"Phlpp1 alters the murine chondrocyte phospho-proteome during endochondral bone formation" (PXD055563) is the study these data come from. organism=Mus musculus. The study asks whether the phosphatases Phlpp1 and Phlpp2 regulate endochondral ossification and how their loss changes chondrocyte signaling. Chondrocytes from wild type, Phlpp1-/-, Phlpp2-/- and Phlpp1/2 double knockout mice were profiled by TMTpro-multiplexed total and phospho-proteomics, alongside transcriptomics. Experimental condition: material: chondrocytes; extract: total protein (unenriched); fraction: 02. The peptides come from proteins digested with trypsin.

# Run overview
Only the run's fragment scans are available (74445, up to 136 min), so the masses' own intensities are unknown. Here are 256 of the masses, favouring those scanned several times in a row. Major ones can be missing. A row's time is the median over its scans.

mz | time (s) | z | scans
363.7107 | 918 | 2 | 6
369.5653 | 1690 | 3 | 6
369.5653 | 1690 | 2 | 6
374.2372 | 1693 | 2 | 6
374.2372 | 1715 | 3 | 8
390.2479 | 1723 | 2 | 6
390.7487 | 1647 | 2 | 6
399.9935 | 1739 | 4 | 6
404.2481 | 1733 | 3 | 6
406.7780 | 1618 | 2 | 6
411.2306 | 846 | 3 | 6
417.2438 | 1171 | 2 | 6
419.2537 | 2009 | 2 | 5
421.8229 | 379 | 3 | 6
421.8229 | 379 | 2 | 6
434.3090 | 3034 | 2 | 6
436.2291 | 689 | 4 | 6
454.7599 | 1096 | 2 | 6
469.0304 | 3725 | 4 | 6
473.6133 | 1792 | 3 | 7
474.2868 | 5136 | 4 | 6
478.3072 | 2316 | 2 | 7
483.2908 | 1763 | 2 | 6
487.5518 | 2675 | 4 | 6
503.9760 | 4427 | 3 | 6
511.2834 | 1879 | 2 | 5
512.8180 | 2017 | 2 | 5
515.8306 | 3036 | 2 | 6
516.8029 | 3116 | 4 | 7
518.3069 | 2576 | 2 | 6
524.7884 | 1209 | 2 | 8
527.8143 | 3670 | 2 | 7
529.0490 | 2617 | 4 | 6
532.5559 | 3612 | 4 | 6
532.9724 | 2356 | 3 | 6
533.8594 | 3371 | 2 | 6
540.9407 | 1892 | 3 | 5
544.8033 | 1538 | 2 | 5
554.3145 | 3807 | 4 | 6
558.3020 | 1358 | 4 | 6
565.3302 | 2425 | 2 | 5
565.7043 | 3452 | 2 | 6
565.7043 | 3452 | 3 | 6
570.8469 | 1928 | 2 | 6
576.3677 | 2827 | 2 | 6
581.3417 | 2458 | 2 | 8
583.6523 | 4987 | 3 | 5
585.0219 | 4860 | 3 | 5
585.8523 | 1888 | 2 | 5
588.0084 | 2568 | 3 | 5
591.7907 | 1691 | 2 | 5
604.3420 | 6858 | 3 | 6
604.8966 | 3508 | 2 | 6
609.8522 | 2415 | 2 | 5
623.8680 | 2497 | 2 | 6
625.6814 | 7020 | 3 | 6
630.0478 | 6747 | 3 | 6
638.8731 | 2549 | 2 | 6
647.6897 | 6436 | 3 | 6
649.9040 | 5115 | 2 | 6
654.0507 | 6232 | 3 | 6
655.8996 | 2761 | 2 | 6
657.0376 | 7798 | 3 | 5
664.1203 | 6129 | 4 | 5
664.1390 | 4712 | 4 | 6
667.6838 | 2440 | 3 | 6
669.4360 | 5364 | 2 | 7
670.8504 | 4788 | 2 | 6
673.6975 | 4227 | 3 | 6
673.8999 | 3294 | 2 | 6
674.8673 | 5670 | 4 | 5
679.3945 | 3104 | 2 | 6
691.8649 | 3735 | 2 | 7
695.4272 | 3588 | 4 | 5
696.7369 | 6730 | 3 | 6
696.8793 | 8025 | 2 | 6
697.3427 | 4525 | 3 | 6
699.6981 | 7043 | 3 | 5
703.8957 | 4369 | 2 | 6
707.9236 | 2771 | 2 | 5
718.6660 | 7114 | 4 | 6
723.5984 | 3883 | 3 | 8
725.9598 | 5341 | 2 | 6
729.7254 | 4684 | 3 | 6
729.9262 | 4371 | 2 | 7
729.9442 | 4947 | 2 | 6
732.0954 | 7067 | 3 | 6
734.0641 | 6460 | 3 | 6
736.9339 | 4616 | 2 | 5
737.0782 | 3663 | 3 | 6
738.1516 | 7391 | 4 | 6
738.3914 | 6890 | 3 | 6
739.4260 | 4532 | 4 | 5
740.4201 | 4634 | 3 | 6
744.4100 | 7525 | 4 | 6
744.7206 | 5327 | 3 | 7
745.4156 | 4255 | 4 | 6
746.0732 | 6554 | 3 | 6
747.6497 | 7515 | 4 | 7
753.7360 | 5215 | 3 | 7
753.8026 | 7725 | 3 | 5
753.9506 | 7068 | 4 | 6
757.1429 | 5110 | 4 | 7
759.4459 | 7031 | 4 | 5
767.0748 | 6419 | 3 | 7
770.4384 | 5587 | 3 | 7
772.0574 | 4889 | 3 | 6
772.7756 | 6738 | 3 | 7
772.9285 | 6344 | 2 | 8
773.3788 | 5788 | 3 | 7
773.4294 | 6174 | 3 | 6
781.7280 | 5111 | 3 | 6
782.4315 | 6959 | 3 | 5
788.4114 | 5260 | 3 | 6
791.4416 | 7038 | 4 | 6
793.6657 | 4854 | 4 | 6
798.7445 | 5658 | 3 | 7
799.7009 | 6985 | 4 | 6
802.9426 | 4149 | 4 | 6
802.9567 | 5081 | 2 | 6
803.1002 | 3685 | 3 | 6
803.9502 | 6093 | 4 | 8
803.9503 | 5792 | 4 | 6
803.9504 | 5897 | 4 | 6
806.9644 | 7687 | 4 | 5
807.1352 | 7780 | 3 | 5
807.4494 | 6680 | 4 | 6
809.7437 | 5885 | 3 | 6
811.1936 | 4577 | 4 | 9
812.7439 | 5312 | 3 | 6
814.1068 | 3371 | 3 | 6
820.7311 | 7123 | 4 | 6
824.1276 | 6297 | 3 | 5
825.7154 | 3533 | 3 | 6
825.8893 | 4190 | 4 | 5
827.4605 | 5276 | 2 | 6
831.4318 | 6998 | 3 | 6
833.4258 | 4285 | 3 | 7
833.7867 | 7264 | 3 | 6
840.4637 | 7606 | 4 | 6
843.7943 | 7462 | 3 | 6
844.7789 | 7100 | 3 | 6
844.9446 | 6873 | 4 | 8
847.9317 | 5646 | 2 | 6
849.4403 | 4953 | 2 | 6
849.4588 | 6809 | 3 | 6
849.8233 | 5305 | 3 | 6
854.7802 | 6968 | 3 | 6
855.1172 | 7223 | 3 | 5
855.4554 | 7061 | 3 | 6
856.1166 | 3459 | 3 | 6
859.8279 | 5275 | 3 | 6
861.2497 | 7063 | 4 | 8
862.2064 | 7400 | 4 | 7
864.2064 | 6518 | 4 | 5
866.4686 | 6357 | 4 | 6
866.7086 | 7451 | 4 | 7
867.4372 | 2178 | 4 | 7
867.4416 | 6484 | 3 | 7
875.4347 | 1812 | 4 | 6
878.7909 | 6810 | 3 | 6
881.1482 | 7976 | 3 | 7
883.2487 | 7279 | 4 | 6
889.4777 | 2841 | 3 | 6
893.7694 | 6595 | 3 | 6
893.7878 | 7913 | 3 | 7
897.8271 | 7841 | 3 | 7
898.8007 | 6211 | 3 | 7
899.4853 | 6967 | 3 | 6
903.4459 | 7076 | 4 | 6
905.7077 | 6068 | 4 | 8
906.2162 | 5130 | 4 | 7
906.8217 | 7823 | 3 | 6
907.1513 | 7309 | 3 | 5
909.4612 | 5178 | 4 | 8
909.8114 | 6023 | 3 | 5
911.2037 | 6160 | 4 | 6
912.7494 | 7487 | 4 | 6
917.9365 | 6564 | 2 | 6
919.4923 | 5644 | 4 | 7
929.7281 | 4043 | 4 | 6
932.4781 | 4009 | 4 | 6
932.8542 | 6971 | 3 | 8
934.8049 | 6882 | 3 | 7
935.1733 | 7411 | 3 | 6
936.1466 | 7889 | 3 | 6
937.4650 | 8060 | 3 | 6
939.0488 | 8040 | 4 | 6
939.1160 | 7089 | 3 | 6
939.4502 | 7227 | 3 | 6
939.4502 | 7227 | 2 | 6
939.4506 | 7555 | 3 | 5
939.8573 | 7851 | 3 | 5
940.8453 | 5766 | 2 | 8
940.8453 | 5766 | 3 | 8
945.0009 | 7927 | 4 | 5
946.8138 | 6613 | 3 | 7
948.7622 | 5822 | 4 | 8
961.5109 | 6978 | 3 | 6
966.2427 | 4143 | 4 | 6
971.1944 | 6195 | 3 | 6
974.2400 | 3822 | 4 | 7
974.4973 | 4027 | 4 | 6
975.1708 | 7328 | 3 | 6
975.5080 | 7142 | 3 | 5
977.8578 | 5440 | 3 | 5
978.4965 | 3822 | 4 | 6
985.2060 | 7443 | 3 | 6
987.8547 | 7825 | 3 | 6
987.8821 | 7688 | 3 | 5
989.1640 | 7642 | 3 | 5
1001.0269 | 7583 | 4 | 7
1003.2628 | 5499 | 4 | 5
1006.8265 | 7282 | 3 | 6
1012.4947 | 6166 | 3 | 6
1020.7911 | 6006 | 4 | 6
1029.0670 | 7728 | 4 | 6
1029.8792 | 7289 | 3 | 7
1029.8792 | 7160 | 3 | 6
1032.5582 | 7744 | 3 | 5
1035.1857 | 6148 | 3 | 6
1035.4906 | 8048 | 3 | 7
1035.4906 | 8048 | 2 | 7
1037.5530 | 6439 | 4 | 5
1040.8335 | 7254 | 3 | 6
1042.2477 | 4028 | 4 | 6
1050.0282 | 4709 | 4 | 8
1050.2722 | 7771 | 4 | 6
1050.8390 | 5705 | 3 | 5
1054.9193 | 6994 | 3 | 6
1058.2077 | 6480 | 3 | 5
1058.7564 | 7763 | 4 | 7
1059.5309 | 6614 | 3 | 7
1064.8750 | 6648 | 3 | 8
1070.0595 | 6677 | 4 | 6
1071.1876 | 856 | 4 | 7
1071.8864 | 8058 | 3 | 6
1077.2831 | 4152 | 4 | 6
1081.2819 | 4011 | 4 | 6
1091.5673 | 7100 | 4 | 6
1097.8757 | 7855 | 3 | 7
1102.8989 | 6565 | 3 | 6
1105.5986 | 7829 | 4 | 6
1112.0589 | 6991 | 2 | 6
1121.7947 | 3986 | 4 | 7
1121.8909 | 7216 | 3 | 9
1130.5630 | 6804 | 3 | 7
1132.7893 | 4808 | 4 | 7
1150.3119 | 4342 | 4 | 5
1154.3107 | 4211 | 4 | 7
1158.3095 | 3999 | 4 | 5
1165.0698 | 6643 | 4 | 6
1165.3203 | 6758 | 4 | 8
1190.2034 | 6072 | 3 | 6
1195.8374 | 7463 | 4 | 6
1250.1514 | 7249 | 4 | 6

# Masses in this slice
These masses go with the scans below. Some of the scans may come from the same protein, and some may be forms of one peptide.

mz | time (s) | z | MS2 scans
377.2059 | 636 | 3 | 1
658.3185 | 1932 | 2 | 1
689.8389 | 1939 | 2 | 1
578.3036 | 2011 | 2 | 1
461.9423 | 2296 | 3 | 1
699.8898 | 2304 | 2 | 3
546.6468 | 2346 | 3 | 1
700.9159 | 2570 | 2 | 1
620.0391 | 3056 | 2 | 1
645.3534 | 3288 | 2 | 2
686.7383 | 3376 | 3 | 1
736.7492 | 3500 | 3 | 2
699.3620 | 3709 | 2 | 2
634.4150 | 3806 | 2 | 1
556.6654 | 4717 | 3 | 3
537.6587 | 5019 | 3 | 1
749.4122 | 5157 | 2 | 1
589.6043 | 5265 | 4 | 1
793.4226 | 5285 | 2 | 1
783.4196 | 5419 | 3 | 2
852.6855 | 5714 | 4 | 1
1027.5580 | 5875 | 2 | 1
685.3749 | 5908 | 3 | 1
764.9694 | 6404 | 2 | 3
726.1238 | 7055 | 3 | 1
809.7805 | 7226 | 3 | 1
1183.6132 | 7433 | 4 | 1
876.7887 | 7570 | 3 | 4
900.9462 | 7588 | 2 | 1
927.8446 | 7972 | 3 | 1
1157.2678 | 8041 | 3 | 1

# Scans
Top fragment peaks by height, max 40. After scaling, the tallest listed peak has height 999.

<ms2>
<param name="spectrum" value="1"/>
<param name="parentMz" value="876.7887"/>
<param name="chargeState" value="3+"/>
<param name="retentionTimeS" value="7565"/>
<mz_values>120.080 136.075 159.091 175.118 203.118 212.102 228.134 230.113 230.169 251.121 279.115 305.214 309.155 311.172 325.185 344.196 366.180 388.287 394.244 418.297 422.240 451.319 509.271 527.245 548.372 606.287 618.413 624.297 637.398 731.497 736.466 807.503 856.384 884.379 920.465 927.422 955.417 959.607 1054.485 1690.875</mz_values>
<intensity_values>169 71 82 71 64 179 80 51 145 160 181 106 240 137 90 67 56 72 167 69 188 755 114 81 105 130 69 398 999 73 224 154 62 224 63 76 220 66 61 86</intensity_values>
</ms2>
Proposed peptide: FMVQTIFAPPNISDMEAVWK[TMTpro] (high, 90%)
Identified fragments: y1 at 451.319; y2 at 637.398; y3 at 736.466; y4 at 807.503; y12 at 1690.875; b2 at 279.115; b8-H2O at 920.465; a2 at 251.121; int(PN) at 212.102; int(VQ) at 228.134; int(QT) at 230.113; int(PPN) at 309.155; int(PNI) at 325.185; int(PPNI) at 422.240; int(PPNIS) at 509.271; int(PNISD) at 527.245; int(PPNISD) at 624.297; imm. F at 120.080; imm. W at 159.091; tag ion at 305.214

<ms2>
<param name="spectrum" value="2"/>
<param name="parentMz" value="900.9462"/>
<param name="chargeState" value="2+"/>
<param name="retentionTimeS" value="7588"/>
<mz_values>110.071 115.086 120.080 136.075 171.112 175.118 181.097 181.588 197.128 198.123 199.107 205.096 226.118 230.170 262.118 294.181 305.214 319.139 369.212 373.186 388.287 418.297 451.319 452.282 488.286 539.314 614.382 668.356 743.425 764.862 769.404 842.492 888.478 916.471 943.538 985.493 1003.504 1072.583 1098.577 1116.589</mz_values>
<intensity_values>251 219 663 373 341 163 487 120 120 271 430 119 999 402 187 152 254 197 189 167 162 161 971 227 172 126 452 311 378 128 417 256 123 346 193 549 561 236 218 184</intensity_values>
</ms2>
Proposed peptide: [TMTpro]-FSETFSLYPQFM (very high, 99%)
Identified fragments: b1 at 452.282; b2 at 539.314; b3 at 668.356; b4 at 769.404; b5 at 916.471; b6 at 1003.504; b7 at 1116.589; b6-H2O at 985.493; b7-H2O at 1098.577; a5 at 888.478; int(PQF) at 373.186; imm. F at 120.080; imm. Y at 136.075; tag ion at 305.214

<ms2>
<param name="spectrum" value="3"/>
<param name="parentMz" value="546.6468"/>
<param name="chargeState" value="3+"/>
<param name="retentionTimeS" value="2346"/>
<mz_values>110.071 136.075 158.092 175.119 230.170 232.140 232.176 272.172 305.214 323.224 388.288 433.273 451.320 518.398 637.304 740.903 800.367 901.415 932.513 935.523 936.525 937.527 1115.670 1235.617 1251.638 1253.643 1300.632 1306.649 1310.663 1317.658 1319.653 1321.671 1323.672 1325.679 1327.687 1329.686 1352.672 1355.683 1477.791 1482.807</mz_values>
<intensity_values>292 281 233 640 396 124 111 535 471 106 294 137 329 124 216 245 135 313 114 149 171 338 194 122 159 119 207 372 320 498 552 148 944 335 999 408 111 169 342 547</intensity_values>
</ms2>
Proposed peptide: [TMTpro]-K[TMTpro]TYGGYQGR (very high, 99%)
Identified fragments: y1 at 175.119; y2 at 232.140; y6 at 637.304; y7 at 800.367; y8 at 901.415; b5 at 1115.670; y1-NH3 at 158.092; imm. Y at 136.075; tag ion at 305.214

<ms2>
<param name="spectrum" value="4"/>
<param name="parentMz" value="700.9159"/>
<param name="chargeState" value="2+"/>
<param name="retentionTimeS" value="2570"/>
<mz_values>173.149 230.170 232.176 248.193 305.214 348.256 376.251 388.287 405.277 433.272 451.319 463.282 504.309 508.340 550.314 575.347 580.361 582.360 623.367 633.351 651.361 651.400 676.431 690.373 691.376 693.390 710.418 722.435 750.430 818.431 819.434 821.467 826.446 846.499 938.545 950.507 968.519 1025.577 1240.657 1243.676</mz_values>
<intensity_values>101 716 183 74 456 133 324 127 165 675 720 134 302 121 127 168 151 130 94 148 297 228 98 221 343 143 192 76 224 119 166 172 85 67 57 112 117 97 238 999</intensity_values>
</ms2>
Proposed peptide: [TMTpro]-ASSTVAEK[TMTpro] (very high, 99%)
Identified fragments: y1 at 451.319; y2 at 580.361; y3 at 651.400; y6 at 938.545; y7 at 1025.577; b1 at 376.251; b2 at 463.282; b3 at 550.314; b4 at 651.361; b5 at 750.430; b6 at 821.467; b7 at 950.507; b4-H2O at 633.351; a1 at 348.256; a4 at 623.367; a5 at 722.435; tag ion at 305.214
Looks chimeric with: [TMTpro]-QAADQMK[TMTpro] (2+, m/z 700.40): b2 at 504.309; b3 at 575.347; y2 at 582.360; b4 at 690.373; y3 at 710.418; b5 at 818.431

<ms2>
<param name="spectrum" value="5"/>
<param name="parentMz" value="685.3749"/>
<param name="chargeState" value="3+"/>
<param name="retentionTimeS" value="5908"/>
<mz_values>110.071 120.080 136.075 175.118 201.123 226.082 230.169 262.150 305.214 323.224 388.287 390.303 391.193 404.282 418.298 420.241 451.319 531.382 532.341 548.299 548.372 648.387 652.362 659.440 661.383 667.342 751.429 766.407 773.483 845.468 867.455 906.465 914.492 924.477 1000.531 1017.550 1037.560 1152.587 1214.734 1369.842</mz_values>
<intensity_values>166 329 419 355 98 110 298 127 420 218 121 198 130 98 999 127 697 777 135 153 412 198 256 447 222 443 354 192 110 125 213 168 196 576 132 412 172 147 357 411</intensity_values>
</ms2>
Proposed peptide: [TMTpro]-LLQNEDLGTVYLSER (very high, 99%)
Identified fragments: y1 at 175.118; y3 at 391.193; y5 at 667.342; y6 at 766.407; y7 at 867.455; y8 at 924.477; y9 at 1037.560; y10 at 1152.587; b1 at 418.298; b2 at 531.382; b3 at 659.440; b4 at 773.483; b6 at 1017.550; y8-H2O at 906.465; b6-NH3 at 1000.531; a1 at 390.303; int(TV) at 201.123; imm. Y at 136.075; tag ion at 305.214

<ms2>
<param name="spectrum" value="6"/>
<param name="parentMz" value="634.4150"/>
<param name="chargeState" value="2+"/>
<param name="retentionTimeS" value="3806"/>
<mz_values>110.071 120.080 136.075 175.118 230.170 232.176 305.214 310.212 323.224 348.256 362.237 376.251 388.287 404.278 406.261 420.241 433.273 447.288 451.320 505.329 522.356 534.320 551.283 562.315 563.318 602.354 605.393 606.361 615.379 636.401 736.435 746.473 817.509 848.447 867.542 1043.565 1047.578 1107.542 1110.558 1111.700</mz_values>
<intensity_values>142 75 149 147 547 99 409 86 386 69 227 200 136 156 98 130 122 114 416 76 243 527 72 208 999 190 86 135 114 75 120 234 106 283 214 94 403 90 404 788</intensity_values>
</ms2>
Proposed peptide: [TMTpro]-AASVIAK[TMTpro] (high, 95%)
Identified fragments: y1 at 451.320; y2 at 522.356; b1 at 376.251; b2 at 447.288; b3 at 534.320; b5 at 746.473; b6 at 817.509; y2-NH3 at 505.329; b4-H2O at 615.379; a1 at 348.256; tag ion at 305.214

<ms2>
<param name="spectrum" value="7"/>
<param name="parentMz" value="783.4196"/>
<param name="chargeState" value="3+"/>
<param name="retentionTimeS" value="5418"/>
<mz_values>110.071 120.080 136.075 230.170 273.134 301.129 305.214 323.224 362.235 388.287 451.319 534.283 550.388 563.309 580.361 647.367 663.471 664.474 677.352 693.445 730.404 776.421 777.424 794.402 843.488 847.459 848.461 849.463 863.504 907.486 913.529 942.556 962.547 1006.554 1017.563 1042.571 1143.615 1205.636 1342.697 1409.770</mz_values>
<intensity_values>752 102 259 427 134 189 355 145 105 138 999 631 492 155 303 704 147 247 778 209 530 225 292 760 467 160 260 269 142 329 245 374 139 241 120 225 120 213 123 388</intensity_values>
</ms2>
Proposed peptide: [TMTpro]-GGDLM[Oxidation]LVHYEGYLEK[TMTpro] (very high, 99%)
Identified fragments: y1 at 451.319; y2 at 580.361; y3 at 693.445; y5 at 913.529; y6 at 1042.571; y7 at 1205.636; y8 at 1342.697; b1 at 362.235; b3 at 534.283; b4 at 647.367; b5 at 794.402; b6 at 907.486; b7 at 1006.554; b8 at 1143.615; b5-CH4SO at 730.404; b6-CH4SO at 843.488; b7-CH4SO at 942.556; b8-H2O^2 at 563.309; int(HY-CO) at 273.134; int(HY) at 301.129; imm. H at 110.071; imm. Y at 136.075; tag ion at 305.214

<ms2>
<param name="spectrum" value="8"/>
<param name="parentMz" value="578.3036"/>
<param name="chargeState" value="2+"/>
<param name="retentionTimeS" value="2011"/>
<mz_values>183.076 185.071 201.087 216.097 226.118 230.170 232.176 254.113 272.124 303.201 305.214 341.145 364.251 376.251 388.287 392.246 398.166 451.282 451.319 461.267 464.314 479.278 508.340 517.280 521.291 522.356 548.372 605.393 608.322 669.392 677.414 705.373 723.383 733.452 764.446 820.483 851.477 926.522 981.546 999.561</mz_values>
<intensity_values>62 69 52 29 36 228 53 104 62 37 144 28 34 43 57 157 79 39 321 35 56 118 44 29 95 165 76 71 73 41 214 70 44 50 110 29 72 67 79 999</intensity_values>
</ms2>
Proposed peptide: [Acetyl]-ASASGAM[Oxidation]AK[TMTpro] (very high, 99%)
Identified fragments: y1 at 451.319; y2 at 522.356; y3 at 669.392; b2 at 201.087; b3 at 272.124; y3-CH4SO at 605.393; y5-CH4SO at 733.452; y6-CH4SO at 820.483; b2-H2O at 183.076; b3-H2O at 254.113; b4-H2O at 341.145; b5-H2O at 398.166; int(ASG) at 216.097; tag ion at 305.214

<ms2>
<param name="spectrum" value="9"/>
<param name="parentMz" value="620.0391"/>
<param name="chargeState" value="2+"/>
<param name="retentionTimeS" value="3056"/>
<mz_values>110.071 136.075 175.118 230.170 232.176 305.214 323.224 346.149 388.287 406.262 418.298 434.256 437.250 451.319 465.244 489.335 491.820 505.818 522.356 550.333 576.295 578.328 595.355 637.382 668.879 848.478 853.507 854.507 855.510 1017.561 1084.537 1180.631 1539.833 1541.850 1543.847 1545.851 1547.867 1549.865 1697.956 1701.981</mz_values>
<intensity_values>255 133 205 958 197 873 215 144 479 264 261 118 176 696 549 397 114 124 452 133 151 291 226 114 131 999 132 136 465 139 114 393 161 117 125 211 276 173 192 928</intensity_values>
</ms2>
Proposed peptide: unidentified

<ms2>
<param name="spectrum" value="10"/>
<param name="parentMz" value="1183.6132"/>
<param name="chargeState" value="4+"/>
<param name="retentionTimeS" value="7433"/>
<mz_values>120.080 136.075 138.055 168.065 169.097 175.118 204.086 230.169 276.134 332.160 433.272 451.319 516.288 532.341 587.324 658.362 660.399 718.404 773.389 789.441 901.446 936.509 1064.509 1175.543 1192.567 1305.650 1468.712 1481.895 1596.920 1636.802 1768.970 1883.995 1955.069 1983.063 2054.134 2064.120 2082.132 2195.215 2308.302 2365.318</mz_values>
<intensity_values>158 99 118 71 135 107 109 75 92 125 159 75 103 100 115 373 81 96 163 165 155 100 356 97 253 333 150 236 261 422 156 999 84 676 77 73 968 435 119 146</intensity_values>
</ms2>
Proposed peptide: no peptide assigned

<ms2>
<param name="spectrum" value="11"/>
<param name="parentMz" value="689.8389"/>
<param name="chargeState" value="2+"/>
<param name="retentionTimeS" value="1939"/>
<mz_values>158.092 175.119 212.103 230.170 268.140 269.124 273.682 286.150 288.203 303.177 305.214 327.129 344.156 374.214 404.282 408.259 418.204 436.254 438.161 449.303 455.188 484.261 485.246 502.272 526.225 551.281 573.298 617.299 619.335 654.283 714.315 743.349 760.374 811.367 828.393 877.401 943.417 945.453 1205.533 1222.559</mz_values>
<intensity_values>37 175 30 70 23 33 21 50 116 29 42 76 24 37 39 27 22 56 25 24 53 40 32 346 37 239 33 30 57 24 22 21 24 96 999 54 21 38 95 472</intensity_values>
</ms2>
Proposed peptide: [TMTpro]-MDPNDQAQR (very high, 99%)
Identified fragments: y1 at 175.119; y2 at 303.177; y3 at 374.214; y4 at 502.272; y5 at 617.299; y7 at 828.393; y8 at 943.417; b1 at 436.254; b2 at 551.281; b5 at 877.401; y1-NH3 at 158.092; y2-NH3 at 286.150; y4-H2O at 484.261; y4-NH3 at 485.246; y6-NH3 at 714.315; y7-NH3 at 811.367; a1 at 408.259; int(PN) at 212.103; int(DPN) at 327.129; int(PNDQ) at 455.188; int(PNDQA) at 526.225; int(PNDQAQ) at 654.283; tag ion at 305.214

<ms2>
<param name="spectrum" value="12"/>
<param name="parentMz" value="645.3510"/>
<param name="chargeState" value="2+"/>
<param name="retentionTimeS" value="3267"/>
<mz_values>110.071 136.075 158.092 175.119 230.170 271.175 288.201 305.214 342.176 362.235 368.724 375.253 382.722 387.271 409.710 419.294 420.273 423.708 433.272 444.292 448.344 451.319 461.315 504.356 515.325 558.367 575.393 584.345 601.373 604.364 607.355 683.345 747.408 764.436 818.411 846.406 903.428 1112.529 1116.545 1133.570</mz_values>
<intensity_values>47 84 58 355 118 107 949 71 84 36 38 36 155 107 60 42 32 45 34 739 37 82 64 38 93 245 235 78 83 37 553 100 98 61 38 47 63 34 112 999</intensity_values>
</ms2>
Proposed peptide: [TMTpro]-RAC[Trioxidation]YGVLR (high, 90%)
Identified fragments: y1 at 175.119; y2 at 288.201; y3 at 387.271; y4 at 444.292; y5 at 607.355; b1 at 461.315; b3 at 683.345; b4 at 846.406; b4^2 at 423.708; b5 at 903.428; y1-NH3 at 158.092; y2-NH3 at 271.175; b2-NH3 at 515.325; a2 at 504.356; a4 at 818.411; imm. Y at 136.075; tag ion at 305.214

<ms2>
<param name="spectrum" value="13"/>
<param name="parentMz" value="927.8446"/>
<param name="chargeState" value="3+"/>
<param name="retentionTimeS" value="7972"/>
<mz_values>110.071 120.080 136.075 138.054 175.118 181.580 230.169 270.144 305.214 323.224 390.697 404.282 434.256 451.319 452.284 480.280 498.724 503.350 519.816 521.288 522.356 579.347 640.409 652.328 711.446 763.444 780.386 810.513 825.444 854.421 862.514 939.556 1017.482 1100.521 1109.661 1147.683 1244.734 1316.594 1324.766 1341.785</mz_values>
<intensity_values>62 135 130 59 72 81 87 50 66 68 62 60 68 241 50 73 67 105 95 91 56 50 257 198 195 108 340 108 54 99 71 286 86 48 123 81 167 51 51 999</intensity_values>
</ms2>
Proposed peptide: [TMTpro]-ESMQM[Oxidation]SLSLLPPTALVGLITFGR (high, 90%)
Identified fragments: y1 at 175.118; y7 at 763.444; y8 at 862.514; y11 at 1147.683; y12 at 1244.734; y13 at 1341.785; b1 at 434.256; b2 at 521.288; b3 at 652.328; b4 at 780.386; y13-NH3 at 1324.766; int(PTA) at 270.144; int(PPTAL) at 480.280; int(PPTALV) at 579.347; imm. F at 120.080; tag ion at 305.214

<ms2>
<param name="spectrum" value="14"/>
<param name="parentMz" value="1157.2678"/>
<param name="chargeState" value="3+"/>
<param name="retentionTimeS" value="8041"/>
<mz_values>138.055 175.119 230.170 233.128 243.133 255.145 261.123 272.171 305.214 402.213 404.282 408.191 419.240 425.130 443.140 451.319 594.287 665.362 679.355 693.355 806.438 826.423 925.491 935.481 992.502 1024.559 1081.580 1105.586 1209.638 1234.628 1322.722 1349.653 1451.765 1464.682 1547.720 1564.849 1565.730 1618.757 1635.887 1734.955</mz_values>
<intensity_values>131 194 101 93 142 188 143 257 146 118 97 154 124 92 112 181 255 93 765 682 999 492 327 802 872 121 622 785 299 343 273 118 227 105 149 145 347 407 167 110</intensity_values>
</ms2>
Proposed peptide: [TMTpro]-C[Carbamidomethyl]EVIEGLEDDTAVVALELQGVVFPYFPR (very high, 99%)
Identified fragments: y1 at 175.119; y2 at 272.171; y3 at 419.240; y5 at 679.355; y6 at 826.423; y7 at 925.491; y8 at 1024.559; y9 at 1081.580; y10 at 1209.638; y11 at 1322.722; y12 at 1451.765; y13 at 1564.849; y14 at 1635.887; y15 at 1734.955; b2 at 594.287; b3 at 693.355; b4 at 806.438; b5 at 935.481; b6 at 992.502; b7 at 1105.586; b8 at 1234.628; b9 at 1349.653; b10 at 1464.682; b11 at 1565.730; y2-NH3 at 255.145; y3-NH3 at 402.213; b11-H2O at 1547.720; b12-H2O at 1618.757; a3 at 665.362; int(PY-CO) at 233.128; int(IE) at 243.133; int(PY) at 261.123; int(FPY) at 408.191; tag ion at 305.214

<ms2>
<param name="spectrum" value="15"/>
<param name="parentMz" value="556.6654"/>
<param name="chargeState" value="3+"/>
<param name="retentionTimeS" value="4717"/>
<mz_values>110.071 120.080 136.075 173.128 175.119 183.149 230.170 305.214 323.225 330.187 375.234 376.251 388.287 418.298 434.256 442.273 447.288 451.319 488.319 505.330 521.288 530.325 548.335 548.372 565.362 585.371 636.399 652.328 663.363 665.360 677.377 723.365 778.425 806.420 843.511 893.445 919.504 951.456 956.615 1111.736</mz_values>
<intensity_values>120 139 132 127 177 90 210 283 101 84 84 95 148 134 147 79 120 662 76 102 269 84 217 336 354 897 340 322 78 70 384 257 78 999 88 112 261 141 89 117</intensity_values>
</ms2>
Proposed peptide: [TMTpro]-AATEELLANK[TMTpro] (very high, 99%)
Identified fragments: y1 at 451.319; y2 at 565.362; y3 at 636.399; b1 at 376.251; b2 at 447.288; b3 at 548.335; b4 at 677.377; b5 at 806.420; b6 at 919.504; b3-H2O at 530.325; a5 at 778.425; tag ion at 305.214
Looks chimeric with: [TMTpro]-ESMATGSIPITVR (3+, m/z 555.98): y1 at 175.119; y3 at 375.234; y4 at 488.319; b2 at 521.288; y5 at 585.371; b3 at 652.328; b4 at 723.365

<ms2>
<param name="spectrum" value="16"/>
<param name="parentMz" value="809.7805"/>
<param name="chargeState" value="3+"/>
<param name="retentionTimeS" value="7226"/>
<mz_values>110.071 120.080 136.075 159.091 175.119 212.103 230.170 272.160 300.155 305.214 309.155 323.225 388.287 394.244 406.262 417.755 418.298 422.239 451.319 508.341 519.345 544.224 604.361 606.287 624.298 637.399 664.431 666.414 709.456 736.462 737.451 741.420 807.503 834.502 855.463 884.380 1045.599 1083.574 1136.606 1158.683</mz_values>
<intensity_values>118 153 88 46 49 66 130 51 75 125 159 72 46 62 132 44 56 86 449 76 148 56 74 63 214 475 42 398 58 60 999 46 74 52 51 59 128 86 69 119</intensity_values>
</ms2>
Relative to scan 1, this peptide measures about 201.02 Da lighter. Shared peaks include scan 1's y1, y2, y3 and y4.
Proposed peptide: [TMTpro]-TIFAPPNISDMEAVWK[TMTpro] (very high, 99%)
Identified fragments: y1 at 451.319; y2 at 637.399; y3 at 736.462; y4 at 807.503; b1 at 406.262; b2 at 519.345; b3 at 666.414; b4 at 737.451; b5 at 834.502; b7 at 1045.599; b8 at 1158.683; a4 at 709.456; int(PN) at 212.103; int(EAV) at 300.155; int(PPN) at 309.155; int(PPNI) at 422.239; int(PPNISD) at 624.298; imm. F at 120.080; imm. W at 159.091; tag ion at 305.214

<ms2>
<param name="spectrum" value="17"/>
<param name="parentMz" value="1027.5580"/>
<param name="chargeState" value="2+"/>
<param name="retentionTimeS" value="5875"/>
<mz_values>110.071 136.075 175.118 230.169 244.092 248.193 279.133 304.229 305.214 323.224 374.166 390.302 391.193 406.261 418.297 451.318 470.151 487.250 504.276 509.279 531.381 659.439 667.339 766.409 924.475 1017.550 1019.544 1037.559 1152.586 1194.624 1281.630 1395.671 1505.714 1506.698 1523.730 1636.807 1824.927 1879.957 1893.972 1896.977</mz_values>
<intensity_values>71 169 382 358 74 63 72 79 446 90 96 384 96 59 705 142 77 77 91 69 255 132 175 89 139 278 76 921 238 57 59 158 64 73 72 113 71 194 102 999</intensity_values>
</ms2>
Same neutral mass as scan 5, at another charge. Shared peaks include that scan's b6, y1, y3, y5, y6, y8, y9 and y10.
Proposed peptide: [TMTpro]-LLQNEDLGTVYLSER (very high, 99%)
Identified fragments: y1 at 175.118; y3 at 391.193; y4 at 504.276; y5 at 667.339; y6 at 766.409; y8 at 924.475; y9 at 1037.559; y10 at 1152.586; y11 at 1281.630; y12 at 1395.671; y13 at 1523.730; y14 at 1636.807; b1 at 418.297; b2 at 531.381; b3 at 659.439; b6 at 1017.550; y3-NH3 at 374.166; y4-NH3 at 487.250; y9-H2O at 1019.544; y13-H2O at 1505.714; y13-NH3 at 1506.698; a1 at 390.302; int(NE) at 244.092; imm. Y at 136.075; tag ion at 305.214

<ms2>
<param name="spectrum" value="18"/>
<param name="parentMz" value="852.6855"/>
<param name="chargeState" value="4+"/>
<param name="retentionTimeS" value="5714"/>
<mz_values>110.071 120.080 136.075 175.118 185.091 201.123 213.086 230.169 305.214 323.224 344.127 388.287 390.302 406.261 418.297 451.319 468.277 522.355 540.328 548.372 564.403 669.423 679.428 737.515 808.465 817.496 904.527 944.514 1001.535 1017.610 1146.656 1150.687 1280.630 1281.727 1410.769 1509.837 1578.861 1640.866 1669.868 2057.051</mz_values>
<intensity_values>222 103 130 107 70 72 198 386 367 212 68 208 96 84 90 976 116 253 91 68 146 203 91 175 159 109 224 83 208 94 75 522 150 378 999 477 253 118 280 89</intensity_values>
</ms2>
Proposed peptide: [TMTpro]-K[TMTpro]PNMAMEVC[Carbamidomethyl]VTDAAPDMEEDLK[TMTpro] picked at isotope +1 (very high, 99%)
Identified fragments: y1 at 451.319; y2 at 564.403; y3 at 679.428; y4 at 808.465; y8 at 1280.630; b1 at 737.515; b4^2 at 540.328; b5 at 1150.687; b6 at 1281.727; b7 at 1410.769; b8 at 1509.837; b9 at 1669.868; int(PD-CO) at 185.091; int(VT) at 201.123; int(PD) at 213.086; int(PDM) at 344.127; tag ion at 305.214

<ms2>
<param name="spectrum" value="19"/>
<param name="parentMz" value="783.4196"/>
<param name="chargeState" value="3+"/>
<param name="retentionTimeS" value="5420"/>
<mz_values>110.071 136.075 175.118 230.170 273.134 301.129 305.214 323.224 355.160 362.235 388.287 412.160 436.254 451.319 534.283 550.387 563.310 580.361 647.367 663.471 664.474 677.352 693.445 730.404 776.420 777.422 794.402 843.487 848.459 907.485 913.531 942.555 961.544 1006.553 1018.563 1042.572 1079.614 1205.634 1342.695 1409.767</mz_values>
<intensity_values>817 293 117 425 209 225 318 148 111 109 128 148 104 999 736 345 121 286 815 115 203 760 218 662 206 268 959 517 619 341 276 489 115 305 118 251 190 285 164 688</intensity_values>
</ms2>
Same precursor as scan 7 and at about the same time. Shared peaks include that scan's b7, y1, y2, y3, y5, y6, y7 and y8.
Proposed peptide: [TMTpro]-GGDLM[Oxidation]LVHYEGYLEK[TMTpro] (very high, 99%)
Identified fragments: y1 at 451.319; y2 at 580.361; y3 at 693.445; y5 at 913.531; y6 at 1042.572; y7 at 1205.634; y8 at 1342.695; b1 at 362.235; b3 at 534.283; b4 at 647.367; b5 at 794.402; b6 at 907.485; b7 at 1006.553; b5-CH4SO at 730.404; b6-CH4SO at 843.487; b7-CH4SO at 942.555; b8-CH4SO at 1079.614; b8-H2O^2 at 563.310; prec-H2O^3 at 777.422; int(HY-CO) at 273.134; int(HY) at 301.129; imm. H at 110.071; imm. Y at 136.075; tag ion at 305.214

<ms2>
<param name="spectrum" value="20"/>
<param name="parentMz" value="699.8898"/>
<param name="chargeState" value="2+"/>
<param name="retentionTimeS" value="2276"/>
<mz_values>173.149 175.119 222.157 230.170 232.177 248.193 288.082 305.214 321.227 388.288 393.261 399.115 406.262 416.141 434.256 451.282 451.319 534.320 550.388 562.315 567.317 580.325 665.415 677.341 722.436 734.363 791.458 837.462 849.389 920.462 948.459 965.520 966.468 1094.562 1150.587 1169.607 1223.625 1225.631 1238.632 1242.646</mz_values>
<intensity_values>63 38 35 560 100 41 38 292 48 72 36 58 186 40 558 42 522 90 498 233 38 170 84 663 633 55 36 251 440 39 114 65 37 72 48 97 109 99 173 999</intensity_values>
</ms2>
Proposed peptide: [TMTpro]-EADDAAAK[TMTpro] (low, 55%); or [TMTpro]-EEGGRDK[TMTpro] (very low, 30%); or anything else (very low, 15%)
Identified fragments, taking the likeliest candidate: y1 at 451.319; y7 at 965.520; b1 at 434.256; b7 at 948.459; a1 at 406.262; a7 at 920.462; tag ion at 305.214

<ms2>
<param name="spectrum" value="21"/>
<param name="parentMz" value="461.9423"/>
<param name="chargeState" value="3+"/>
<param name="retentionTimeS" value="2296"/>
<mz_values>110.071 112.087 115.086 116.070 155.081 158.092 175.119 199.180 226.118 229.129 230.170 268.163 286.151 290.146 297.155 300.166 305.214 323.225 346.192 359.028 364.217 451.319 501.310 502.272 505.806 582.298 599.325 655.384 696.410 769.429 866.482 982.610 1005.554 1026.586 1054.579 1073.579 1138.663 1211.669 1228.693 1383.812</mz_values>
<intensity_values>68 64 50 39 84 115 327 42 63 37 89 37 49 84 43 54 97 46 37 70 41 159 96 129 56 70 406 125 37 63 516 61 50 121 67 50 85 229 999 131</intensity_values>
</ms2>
Proposed peptide: [TMTpro]-GRPGLPGAAGAR (very high, 99%)
Identified fragments: y1 at 175.119; y6 at 502.272; y7 at 599.325; y7^2 at 300.166; y9 at 769.429; y10 at 866.482; b8^2 at 505.806; b10 at 1138.663; y1-NH3 at 158.092; y2-NH3 at 229.129; y3-NH3 at 286.151; y7-NH3 at 582.298; y11-NH3 at 1005.554; b2-NH3 at 501.310; b4-NH3 at 655.384; prec at 1383.812; int(PG) at 155.081; int(PGA) at 226.118; int(PGL) at 268.163; int(PGAA) at 297.155; imm. R-NH3 at 112.087; tag ion at 305.214

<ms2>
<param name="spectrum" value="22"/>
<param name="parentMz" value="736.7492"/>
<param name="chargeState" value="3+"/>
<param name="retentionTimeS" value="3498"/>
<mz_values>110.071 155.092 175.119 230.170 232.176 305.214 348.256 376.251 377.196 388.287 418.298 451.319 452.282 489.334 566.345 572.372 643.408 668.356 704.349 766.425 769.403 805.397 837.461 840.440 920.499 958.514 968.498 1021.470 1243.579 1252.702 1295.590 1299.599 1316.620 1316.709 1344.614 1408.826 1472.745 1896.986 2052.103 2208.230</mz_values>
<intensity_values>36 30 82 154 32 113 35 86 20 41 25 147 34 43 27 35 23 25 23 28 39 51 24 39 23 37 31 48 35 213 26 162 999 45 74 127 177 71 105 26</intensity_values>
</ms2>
Proposed peptide: [TMTpro]-LNYEENK[TMTpro]EEK[TMTpro] (low, 60%); or anything else (low, 40%)
Identified fragments: y1 at 451.319; b1 at 418.298; prec at 2208.230; tag ion at 305.214

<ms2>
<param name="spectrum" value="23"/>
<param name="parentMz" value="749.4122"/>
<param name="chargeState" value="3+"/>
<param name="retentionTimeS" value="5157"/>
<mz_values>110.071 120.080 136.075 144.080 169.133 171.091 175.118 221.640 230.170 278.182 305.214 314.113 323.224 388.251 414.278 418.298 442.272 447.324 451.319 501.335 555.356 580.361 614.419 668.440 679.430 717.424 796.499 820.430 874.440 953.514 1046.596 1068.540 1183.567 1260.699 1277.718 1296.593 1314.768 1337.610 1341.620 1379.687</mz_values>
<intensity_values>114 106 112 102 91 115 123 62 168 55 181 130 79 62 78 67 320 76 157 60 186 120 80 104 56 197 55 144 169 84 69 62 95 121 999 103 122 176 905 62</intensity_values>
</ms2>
Proposed peptide: [TMTpro]-HLLQAPVDDAQEILHSR (very high, 99%)
Identified fragments: y1 at 175.118; y8 at 953.514; y9 at 1068.540; y10 at 1183.567; y12 at 1379.687; b1 at 442.272; b1^2 at 221.640; b2 at 555.356; b2^2 at 278.182; b3 at 668.440; b4 at 796.499; a1 at 414.278; imm. H at 110.071; tag ion at 305.214

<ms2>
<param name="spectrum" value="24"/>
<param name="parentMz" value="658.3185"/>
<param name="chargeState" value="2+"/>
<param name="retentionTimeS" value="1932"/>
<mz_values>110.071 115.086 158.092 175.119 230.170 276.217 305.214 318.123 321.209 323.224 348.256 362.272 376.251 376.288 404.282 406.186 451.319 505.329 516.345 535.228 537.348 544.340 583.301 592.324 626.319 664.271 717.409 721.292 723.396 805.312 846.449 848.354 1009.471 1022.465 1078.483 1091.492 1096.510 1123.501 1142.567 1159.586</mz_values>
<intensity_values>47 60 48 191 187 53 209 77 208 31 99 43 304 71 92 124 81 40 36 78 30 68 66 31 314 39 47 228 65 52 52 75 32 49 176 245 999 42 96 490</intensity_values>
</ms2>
Proposed peptide: [TMTpro]-VTM[Oxidation]EEAC[Carbamidomethyl]R (very high, 99%)
Identified fragments: y1 at 175.119; y3 at 406.186; y4 at 535.228; y5 at 664.271; b1 at 404.282; b2 at 505.329; y1-NH3 at 158.092; y2-NH3 at 318.123; y7-CH4SO at 848.354; b4-CH4SO at 717.409; b5-CH4SO at 846.449; b7-H2O at 1123.501; a1 at 376.288; prec-CH4SO^2 at 626.319; tag ion at 305.214

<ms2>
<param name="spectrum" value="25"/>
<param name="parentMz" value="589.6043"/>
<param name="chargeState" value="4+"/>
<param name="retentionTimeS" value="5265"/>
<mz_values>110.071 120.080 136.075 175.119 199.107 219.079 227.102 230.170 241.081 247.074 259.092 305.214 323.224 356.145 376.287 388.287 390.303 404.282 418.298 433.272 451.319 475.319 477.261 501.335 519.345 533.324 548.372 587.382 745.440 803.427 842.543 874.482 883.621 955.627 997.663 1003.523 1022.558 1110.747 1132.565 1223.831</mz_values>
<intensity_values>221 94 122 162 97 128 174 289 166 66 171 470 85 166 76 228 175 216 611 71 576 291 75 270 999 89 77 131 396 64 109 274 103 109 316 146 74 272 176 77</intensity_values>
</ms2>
Proposed peptide: [TMTpro]-LTPEEEEILNK[TMTpro]K[TMTpro] (very high, 99%)
Identified fragments: y1 at 451.319; y2 at 883.621; y3 at 997.663; y4 at 1110.747; y5 at 1223.831; b1 at 418.298; b2 at 519.345; b4 at 745.440; b5 at 874.482; b6 at 1003.523; b7 at 1132.565; b2-H2O at 501.335; a1 at 390.303; int(TP) at 199.107; int(PE) at 227.102; int(EE-H2O) at 241.081; int(EE) at 259.092; int(PEE) at 356.145; tag ion at 305.214

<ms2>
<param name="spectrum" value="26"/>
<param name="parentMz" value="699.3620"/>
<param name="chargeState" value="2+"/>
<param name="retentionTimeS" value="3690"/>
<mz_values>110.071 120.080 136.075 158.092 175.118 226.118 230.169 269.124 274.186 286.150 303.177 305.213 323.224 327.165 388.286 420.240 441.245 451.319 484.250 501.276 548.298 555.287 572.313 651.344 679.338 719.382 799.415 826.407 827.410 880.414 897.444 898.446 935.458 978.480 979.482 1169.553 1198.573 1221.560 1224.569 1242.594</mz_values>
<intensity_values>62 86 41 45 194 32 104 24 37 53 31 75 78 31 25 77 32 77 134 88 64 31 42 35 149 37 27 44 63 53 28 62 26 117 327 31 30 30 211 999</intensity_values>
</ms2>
Proposed peptide: [TMTpro]-DAGMFAPTQR (very high, 99%)
Identified fragments: y1 at 175.118; y2 at 303.177; y4 at 501.276; y5 at 572.313; y6 at 719.382; y9 at 978.480; b1 at 420.240; b3 at 548.298; b4 at 679.338; b5 at 826.407; b6 at 897.444; y1-NH3 at 158.092; y2-NH3 at 286.150; y4-NH3 at 484.250; y5-NH3 at 555.287; a4 at 651.344; int(PTQ) at 327.165; imm. F at 120.080; tag ion at 305.213

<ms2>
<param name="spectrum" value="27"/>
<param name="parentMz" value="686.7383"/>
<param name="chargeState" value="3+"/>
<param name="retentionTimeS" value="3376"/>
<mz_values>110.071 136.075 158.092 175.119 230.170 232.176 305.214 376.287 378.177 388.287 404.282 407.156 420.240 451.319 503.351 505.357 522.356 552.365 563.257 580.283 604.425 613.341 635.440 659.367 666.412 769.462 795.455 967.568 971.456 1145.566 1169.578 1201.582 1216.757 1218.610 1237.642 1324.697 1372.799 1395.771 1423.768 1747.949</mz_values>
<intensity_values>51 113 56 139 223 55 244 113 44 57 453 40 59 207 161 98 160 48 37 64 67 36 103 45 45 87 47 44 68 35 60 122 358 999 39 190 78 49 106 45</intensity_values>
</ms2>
Proposed peptide: [TMTpro]-DK[TMTpro]DNENVIAK[TMTpro] (very high, 99%)
Identified fragments: y1 at 451.319; y2 at 522.356; y3 at 635.440; b1 at 420.240; b3 at 967.568; b6 at 1324.697; b7 at 1423.768; a7 at 1395.771; tag ion at 305.214

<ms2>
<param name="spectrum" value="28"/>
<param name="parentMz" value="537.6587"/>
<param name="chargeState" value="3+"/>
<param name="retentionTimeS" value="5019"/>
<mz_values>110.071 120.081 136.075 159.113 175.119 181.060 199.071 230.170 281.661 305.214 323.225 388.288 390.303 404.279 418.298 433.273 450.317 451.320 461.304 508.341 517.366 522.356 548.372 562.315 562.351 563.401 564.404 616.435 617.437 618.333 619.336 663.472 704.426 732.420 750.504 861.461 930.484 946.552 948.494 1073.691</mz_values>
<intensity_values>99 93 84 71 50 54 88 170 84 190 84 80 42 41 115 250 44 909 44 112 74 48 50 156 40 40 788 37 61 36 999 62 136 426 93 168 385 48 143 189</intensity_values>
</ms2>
Proposed peptide: [TMTpro]-QEGLESVLK[TMTpro] (very high, 99%)
Identified fragments: y1 at 451.320; y2 at 564.404; y3 at 663.472; y4 at 750.504; b1 at 433.273; b2 at 562.315; b3 at 619.336; b4 at 732.420; b5 at 861.461; b6 at 948.494; b6-H2O at 930.484; a4 at 704.426; tag ion at 305.214

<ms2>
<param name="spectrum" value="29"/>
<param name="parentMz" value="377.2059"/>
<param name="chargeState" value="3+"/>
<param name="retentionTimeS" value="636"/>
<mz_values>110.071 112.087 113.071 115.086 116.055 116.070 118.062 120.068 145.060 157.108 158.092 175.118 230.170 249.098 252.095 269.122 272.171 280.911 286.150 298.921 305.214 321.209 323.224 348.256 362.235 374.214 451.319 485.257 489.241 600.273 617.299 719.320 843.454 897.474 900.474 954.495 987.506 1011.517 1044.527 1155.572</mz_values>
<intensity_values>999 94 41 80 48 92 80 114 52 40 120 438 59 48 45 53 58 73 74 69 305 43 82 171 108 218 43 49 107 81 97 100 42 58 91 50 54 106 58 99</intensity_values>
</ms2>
Proposed peptide: [TMTpro]-AHQDAQR (very high, 98%)
Identified fragments: y1 at 175.118; y3 at 374.214; y4 at 489.241; y5 at 617.299; y1-H2O at 157.108; y1-NH3 at 158.092; y2-NH3 at 286.150; y5-NH3 at 600.273; a1 at 348.256; imm. H at 110.071; imm. R-NH3 at 112.087; tag ion at 305.214

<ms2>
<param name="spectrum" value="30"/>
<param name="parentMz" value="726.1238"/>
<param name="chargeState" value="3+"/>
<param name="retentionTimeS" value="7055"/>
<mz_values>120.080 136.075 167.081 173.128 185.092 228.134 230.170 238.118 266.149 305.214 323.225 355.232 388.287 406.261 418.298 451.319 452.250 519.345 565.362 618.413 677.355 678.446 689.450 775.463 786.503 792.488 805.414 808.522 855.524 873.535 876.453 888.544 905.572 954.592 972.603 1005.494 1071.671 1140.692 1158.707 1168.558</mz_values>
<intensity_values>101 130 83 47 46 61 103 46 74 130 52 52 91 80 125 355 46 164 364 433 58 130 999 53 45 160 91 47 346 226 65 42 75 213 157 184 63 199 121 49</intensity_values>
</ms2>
Proposed peptide: [TMTpro]-TIVAPSVVSILNINK[TMTpro] (very high, 99%)
Identified fragments: y1 at 451.319; y2 at 565.362; y3 at 678.446; y4 at 792.488; y5 at 905.572; b1 at 406.261; b2 at 519.345; b3 at 618.413; b4 at 689.450; b5 at 786.503; b6 at 873.535; b7 at 972.603; b8 at 1071.671; b9 at 1158.707; y4-NH3 at 775.463; y5-NH3 at 888.544; b6-H2O at 855.524; b7-H2O at 954.592; b9-H2O at 1140.692; int(PS-H2O) at 167.081; int(PS) at 185.092; int(LN) at 228.134; tag ion at 305.214

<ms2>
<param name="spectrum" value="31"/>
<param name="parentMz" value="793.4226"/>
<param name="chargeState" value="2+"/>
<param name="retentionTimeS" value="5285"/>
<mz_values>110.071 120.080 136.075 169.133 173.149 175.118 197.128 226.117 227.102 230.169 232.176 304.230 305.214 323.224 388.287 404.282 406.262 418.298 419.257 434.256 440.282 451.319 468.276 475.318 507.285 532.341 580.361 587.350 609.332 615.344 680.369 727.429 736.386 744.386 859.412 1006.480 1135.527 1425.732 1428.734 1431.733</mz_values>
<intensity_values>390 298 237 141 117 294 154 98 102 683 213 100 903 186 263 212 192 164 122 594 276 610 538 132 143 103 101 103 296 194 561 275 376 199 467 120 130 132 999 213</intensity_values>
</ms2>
Proposed peptide: [TMTpro]-YFEDFEK[TMTpro] (very high, 99%)
Identified fragments: y1 at 451.319; y2 at 580.361; y3 at 727.429; b1 at 468.276; b2 at 615.344; b3 at 744.386; b4 at 859.412; b5 at 1006.480; b6 at 1135.527; a1 at 440.282; a2 at 587.350; imm. F at 120.080; imm. Y at 136.075; tag ion at 305.214

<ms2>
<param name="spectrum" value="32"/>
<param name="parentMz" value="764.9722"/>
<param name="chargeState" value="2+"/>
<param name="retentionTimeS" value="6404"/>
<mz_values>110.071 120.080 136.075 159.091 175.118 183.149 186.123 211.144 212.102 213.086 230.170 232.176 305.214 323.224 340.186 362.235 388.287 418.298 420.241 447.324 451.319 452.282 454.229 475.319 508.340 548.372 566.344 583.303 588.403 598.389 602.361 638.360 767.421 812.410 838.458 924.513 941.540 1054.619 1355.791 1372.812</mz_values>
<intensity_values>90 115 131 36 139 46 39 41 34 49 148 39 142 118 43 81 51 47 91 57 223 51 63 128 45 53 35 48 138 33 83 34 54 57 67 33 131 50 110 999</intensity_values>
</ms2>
Proposed peptide: [TMTpro]-GIIPLENLSIR (very high, 99%)
Identified fragments: y1 at 175.118; y5 at 602.361; y8 at 941.540; y9 at 1054.619; b1 at 362.235; b2 at 475.319; b3 at 588.403; y8-NH3 at 924.513; a2 at 447.324; int(PLE) at 340.186; int(PLEN) at 454.229; tag ion at 305.214

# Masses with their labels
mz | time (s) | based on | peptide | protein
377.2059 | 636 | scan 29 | [TMTpro]-AHQDAQR | Jup
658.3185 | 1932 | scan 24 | [TMTpro]-VTM[Oxidation]EEAC[Carbamidomethyl]R | Pcyt1a
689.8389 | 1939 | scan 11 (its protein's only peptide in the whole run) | [TMTpro]-MDPNDQAQR | Elmo2 (rests on one peptide)
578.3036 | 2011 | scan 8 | [Acetyl]-ASASGAM[Oxidation]AK[TMTpro] | Vapa
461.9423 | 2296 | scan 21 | [TMTpro]-GRPGLPGAAGAR | Col3a1
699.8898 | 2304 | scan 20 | [TMTpro]-EADDAAAK[TMTpro] (uncertain) | Smc2, if the peptide is right
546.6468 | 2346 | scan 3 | [TMTpro]-K[TMTpro]TYGGYQGR | Hapln1
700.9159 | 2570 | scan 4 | [TMTpro]-ASSTVAEK[TMTpro] | Kif11
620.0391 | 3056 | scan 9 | not assigned | -
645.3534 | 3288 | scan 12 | [TMTpro]-RAC[Trioxidation]YGVLR | Rps3
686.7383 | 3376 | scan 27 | [TMTpro]-DK[TMTpro]DNENVIAK[TMTpro] | Tmf1
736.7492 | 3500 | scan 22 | [TMTpro]-LNYEENK[TMTpro]EEK[TMTpro] (uncertain) | Smc2, if the peptide is right
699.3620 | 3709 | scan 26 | [TMTpro]-DAGMFAPTQR | Pcyt1a
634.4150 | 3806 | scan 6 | [TMTpro]-AASVIAK[TMTpro] | Polb
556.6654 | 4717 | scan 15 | [TMTpro]-AATEELLANK[TMTpro] | Tmf1
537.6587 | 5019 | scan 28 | [TMTpro]-QEGLESVLK[TMTpro] | Jup
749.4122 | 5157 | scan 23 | [TMTpro]-HLLQAPVDDAQEILHSR | Sec23a
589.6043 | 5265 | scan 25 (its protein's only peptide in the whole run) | [TMTpro]-LTPEEEEILNK[TMTpro]K[TMTpro] | Rps8 (rests on one peptide)
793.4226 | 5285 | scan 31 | [TMTpro]-YFEDFEK[TMTpro] | Polb
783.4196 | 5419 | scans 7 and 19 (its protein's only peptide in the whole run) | [TMTpro]-GGDLM[Oxidation]LVHYEGYLEK[TMTpro] | Fkbp14 (rests on one peptide)
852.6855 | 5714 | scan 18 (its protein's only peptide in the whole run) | [TMTpro]-K[TMTpro]PNMAMEVC[Carbamidomethyl]VTDAAPDMEEDLK[TMTpro] picked at isotope +1 | Tsr1 (rests on one peptide)
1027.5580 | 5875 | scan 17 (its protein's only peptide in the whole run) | [TMTpro]-LLQNEDLGTVYLSER | Tsr1 (rests on one peptide)
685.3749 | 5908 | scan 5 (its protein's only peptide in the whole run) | [TMTpro]-LLQNEDLGTVYLSER | Tsr1 (rests on one peptide)
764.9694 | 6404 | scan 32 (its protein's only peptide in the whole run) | [TMTpro]-GIIPLENLSIR | Cyth1 (or a close relative) (rests on one peptide)
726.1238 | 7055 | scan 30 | [TMTpro]-TIVAPSVVSILNINK[TMTpro] | Kif11
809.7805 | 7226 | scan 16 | [TMTpro]-TIFAPPNISDMEAVWK[TMTpro] | Vapa
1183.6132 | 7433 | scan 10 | not assigned | -
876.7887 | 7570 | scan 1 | FMVQTIFAPPNISDMEAVWK[TMTpro] | Vapa
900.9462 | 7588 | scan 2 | [TMTpro]-FSETFSLYPQFM | Sec23a
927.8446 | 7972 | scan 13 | [TMTpro]-ESMQM[Oxidation]SLSLLPPTALVGLITFGR | Sec23a
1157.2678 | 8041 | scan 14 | [TMTpro]-C[Carbamidomethyl]EVIEGLEDDTAVVALELQGVVFPYFPR | Hapln1

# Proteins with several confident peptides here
- Scans 1, 8 and 16: 3 peptides of Vesicle-associated membrane protein-associated protein A (Vapa, Q9WV55). These scans cover residues 2-10 and 95-114 of its 249 residues.
- Scans 2, 13 and 23: 3 peptides of Protein transport protein Sec23A (Sec23a, Q01405). These scans cover residues 149-171, 570-581 and 683-699 of its 765 residues.
- Scans 3 and 14: 2 peptides of Hyaluronan and proteoglycan link protein 1 (Hapln1, Q9QUP5). These scans cover residues 105-113 and 141-168 of its 356 residues.
- Scans 4 and 30: 2 peptides of Kinesin-like protein KIF11 (Kif11, Q6P9P6). These scans cover residues 637-651 and 659-666 of its 1052 residues.
- Scans 5, 17 and 18: 2 peptides of Pre-rRNA-processing protein TSR1 homolog (Tsr1, Q5SWD9). These scans cover residues 102-116 and 321-342 of its 803 residues.
- Scans 6 and 31: 2 peptides of DNA polymerase beta (Polb, Q8K409). These scans cover residues 42-48 and 142-148 of its 335 residues.
- Scans 15 and 27: 2 peptides of TATA element modulatory factor (Tmf1, B9EKI3). These scans cover residues 581-590 and 814-823 of its 1091 residues.
- Scans 24 and 26: 2 peptides of Choline-phosphate cytidylyltransferase A (Pcyt1a, P49586). These scans cover residues 62-69 and 187-196 of its 367 residues.
- Scans 28 and 29: 2 peptides of Junction plakoglobin (Jup, Q02257). These scans cover residues 386-394 and 534-540 of its 745 residues.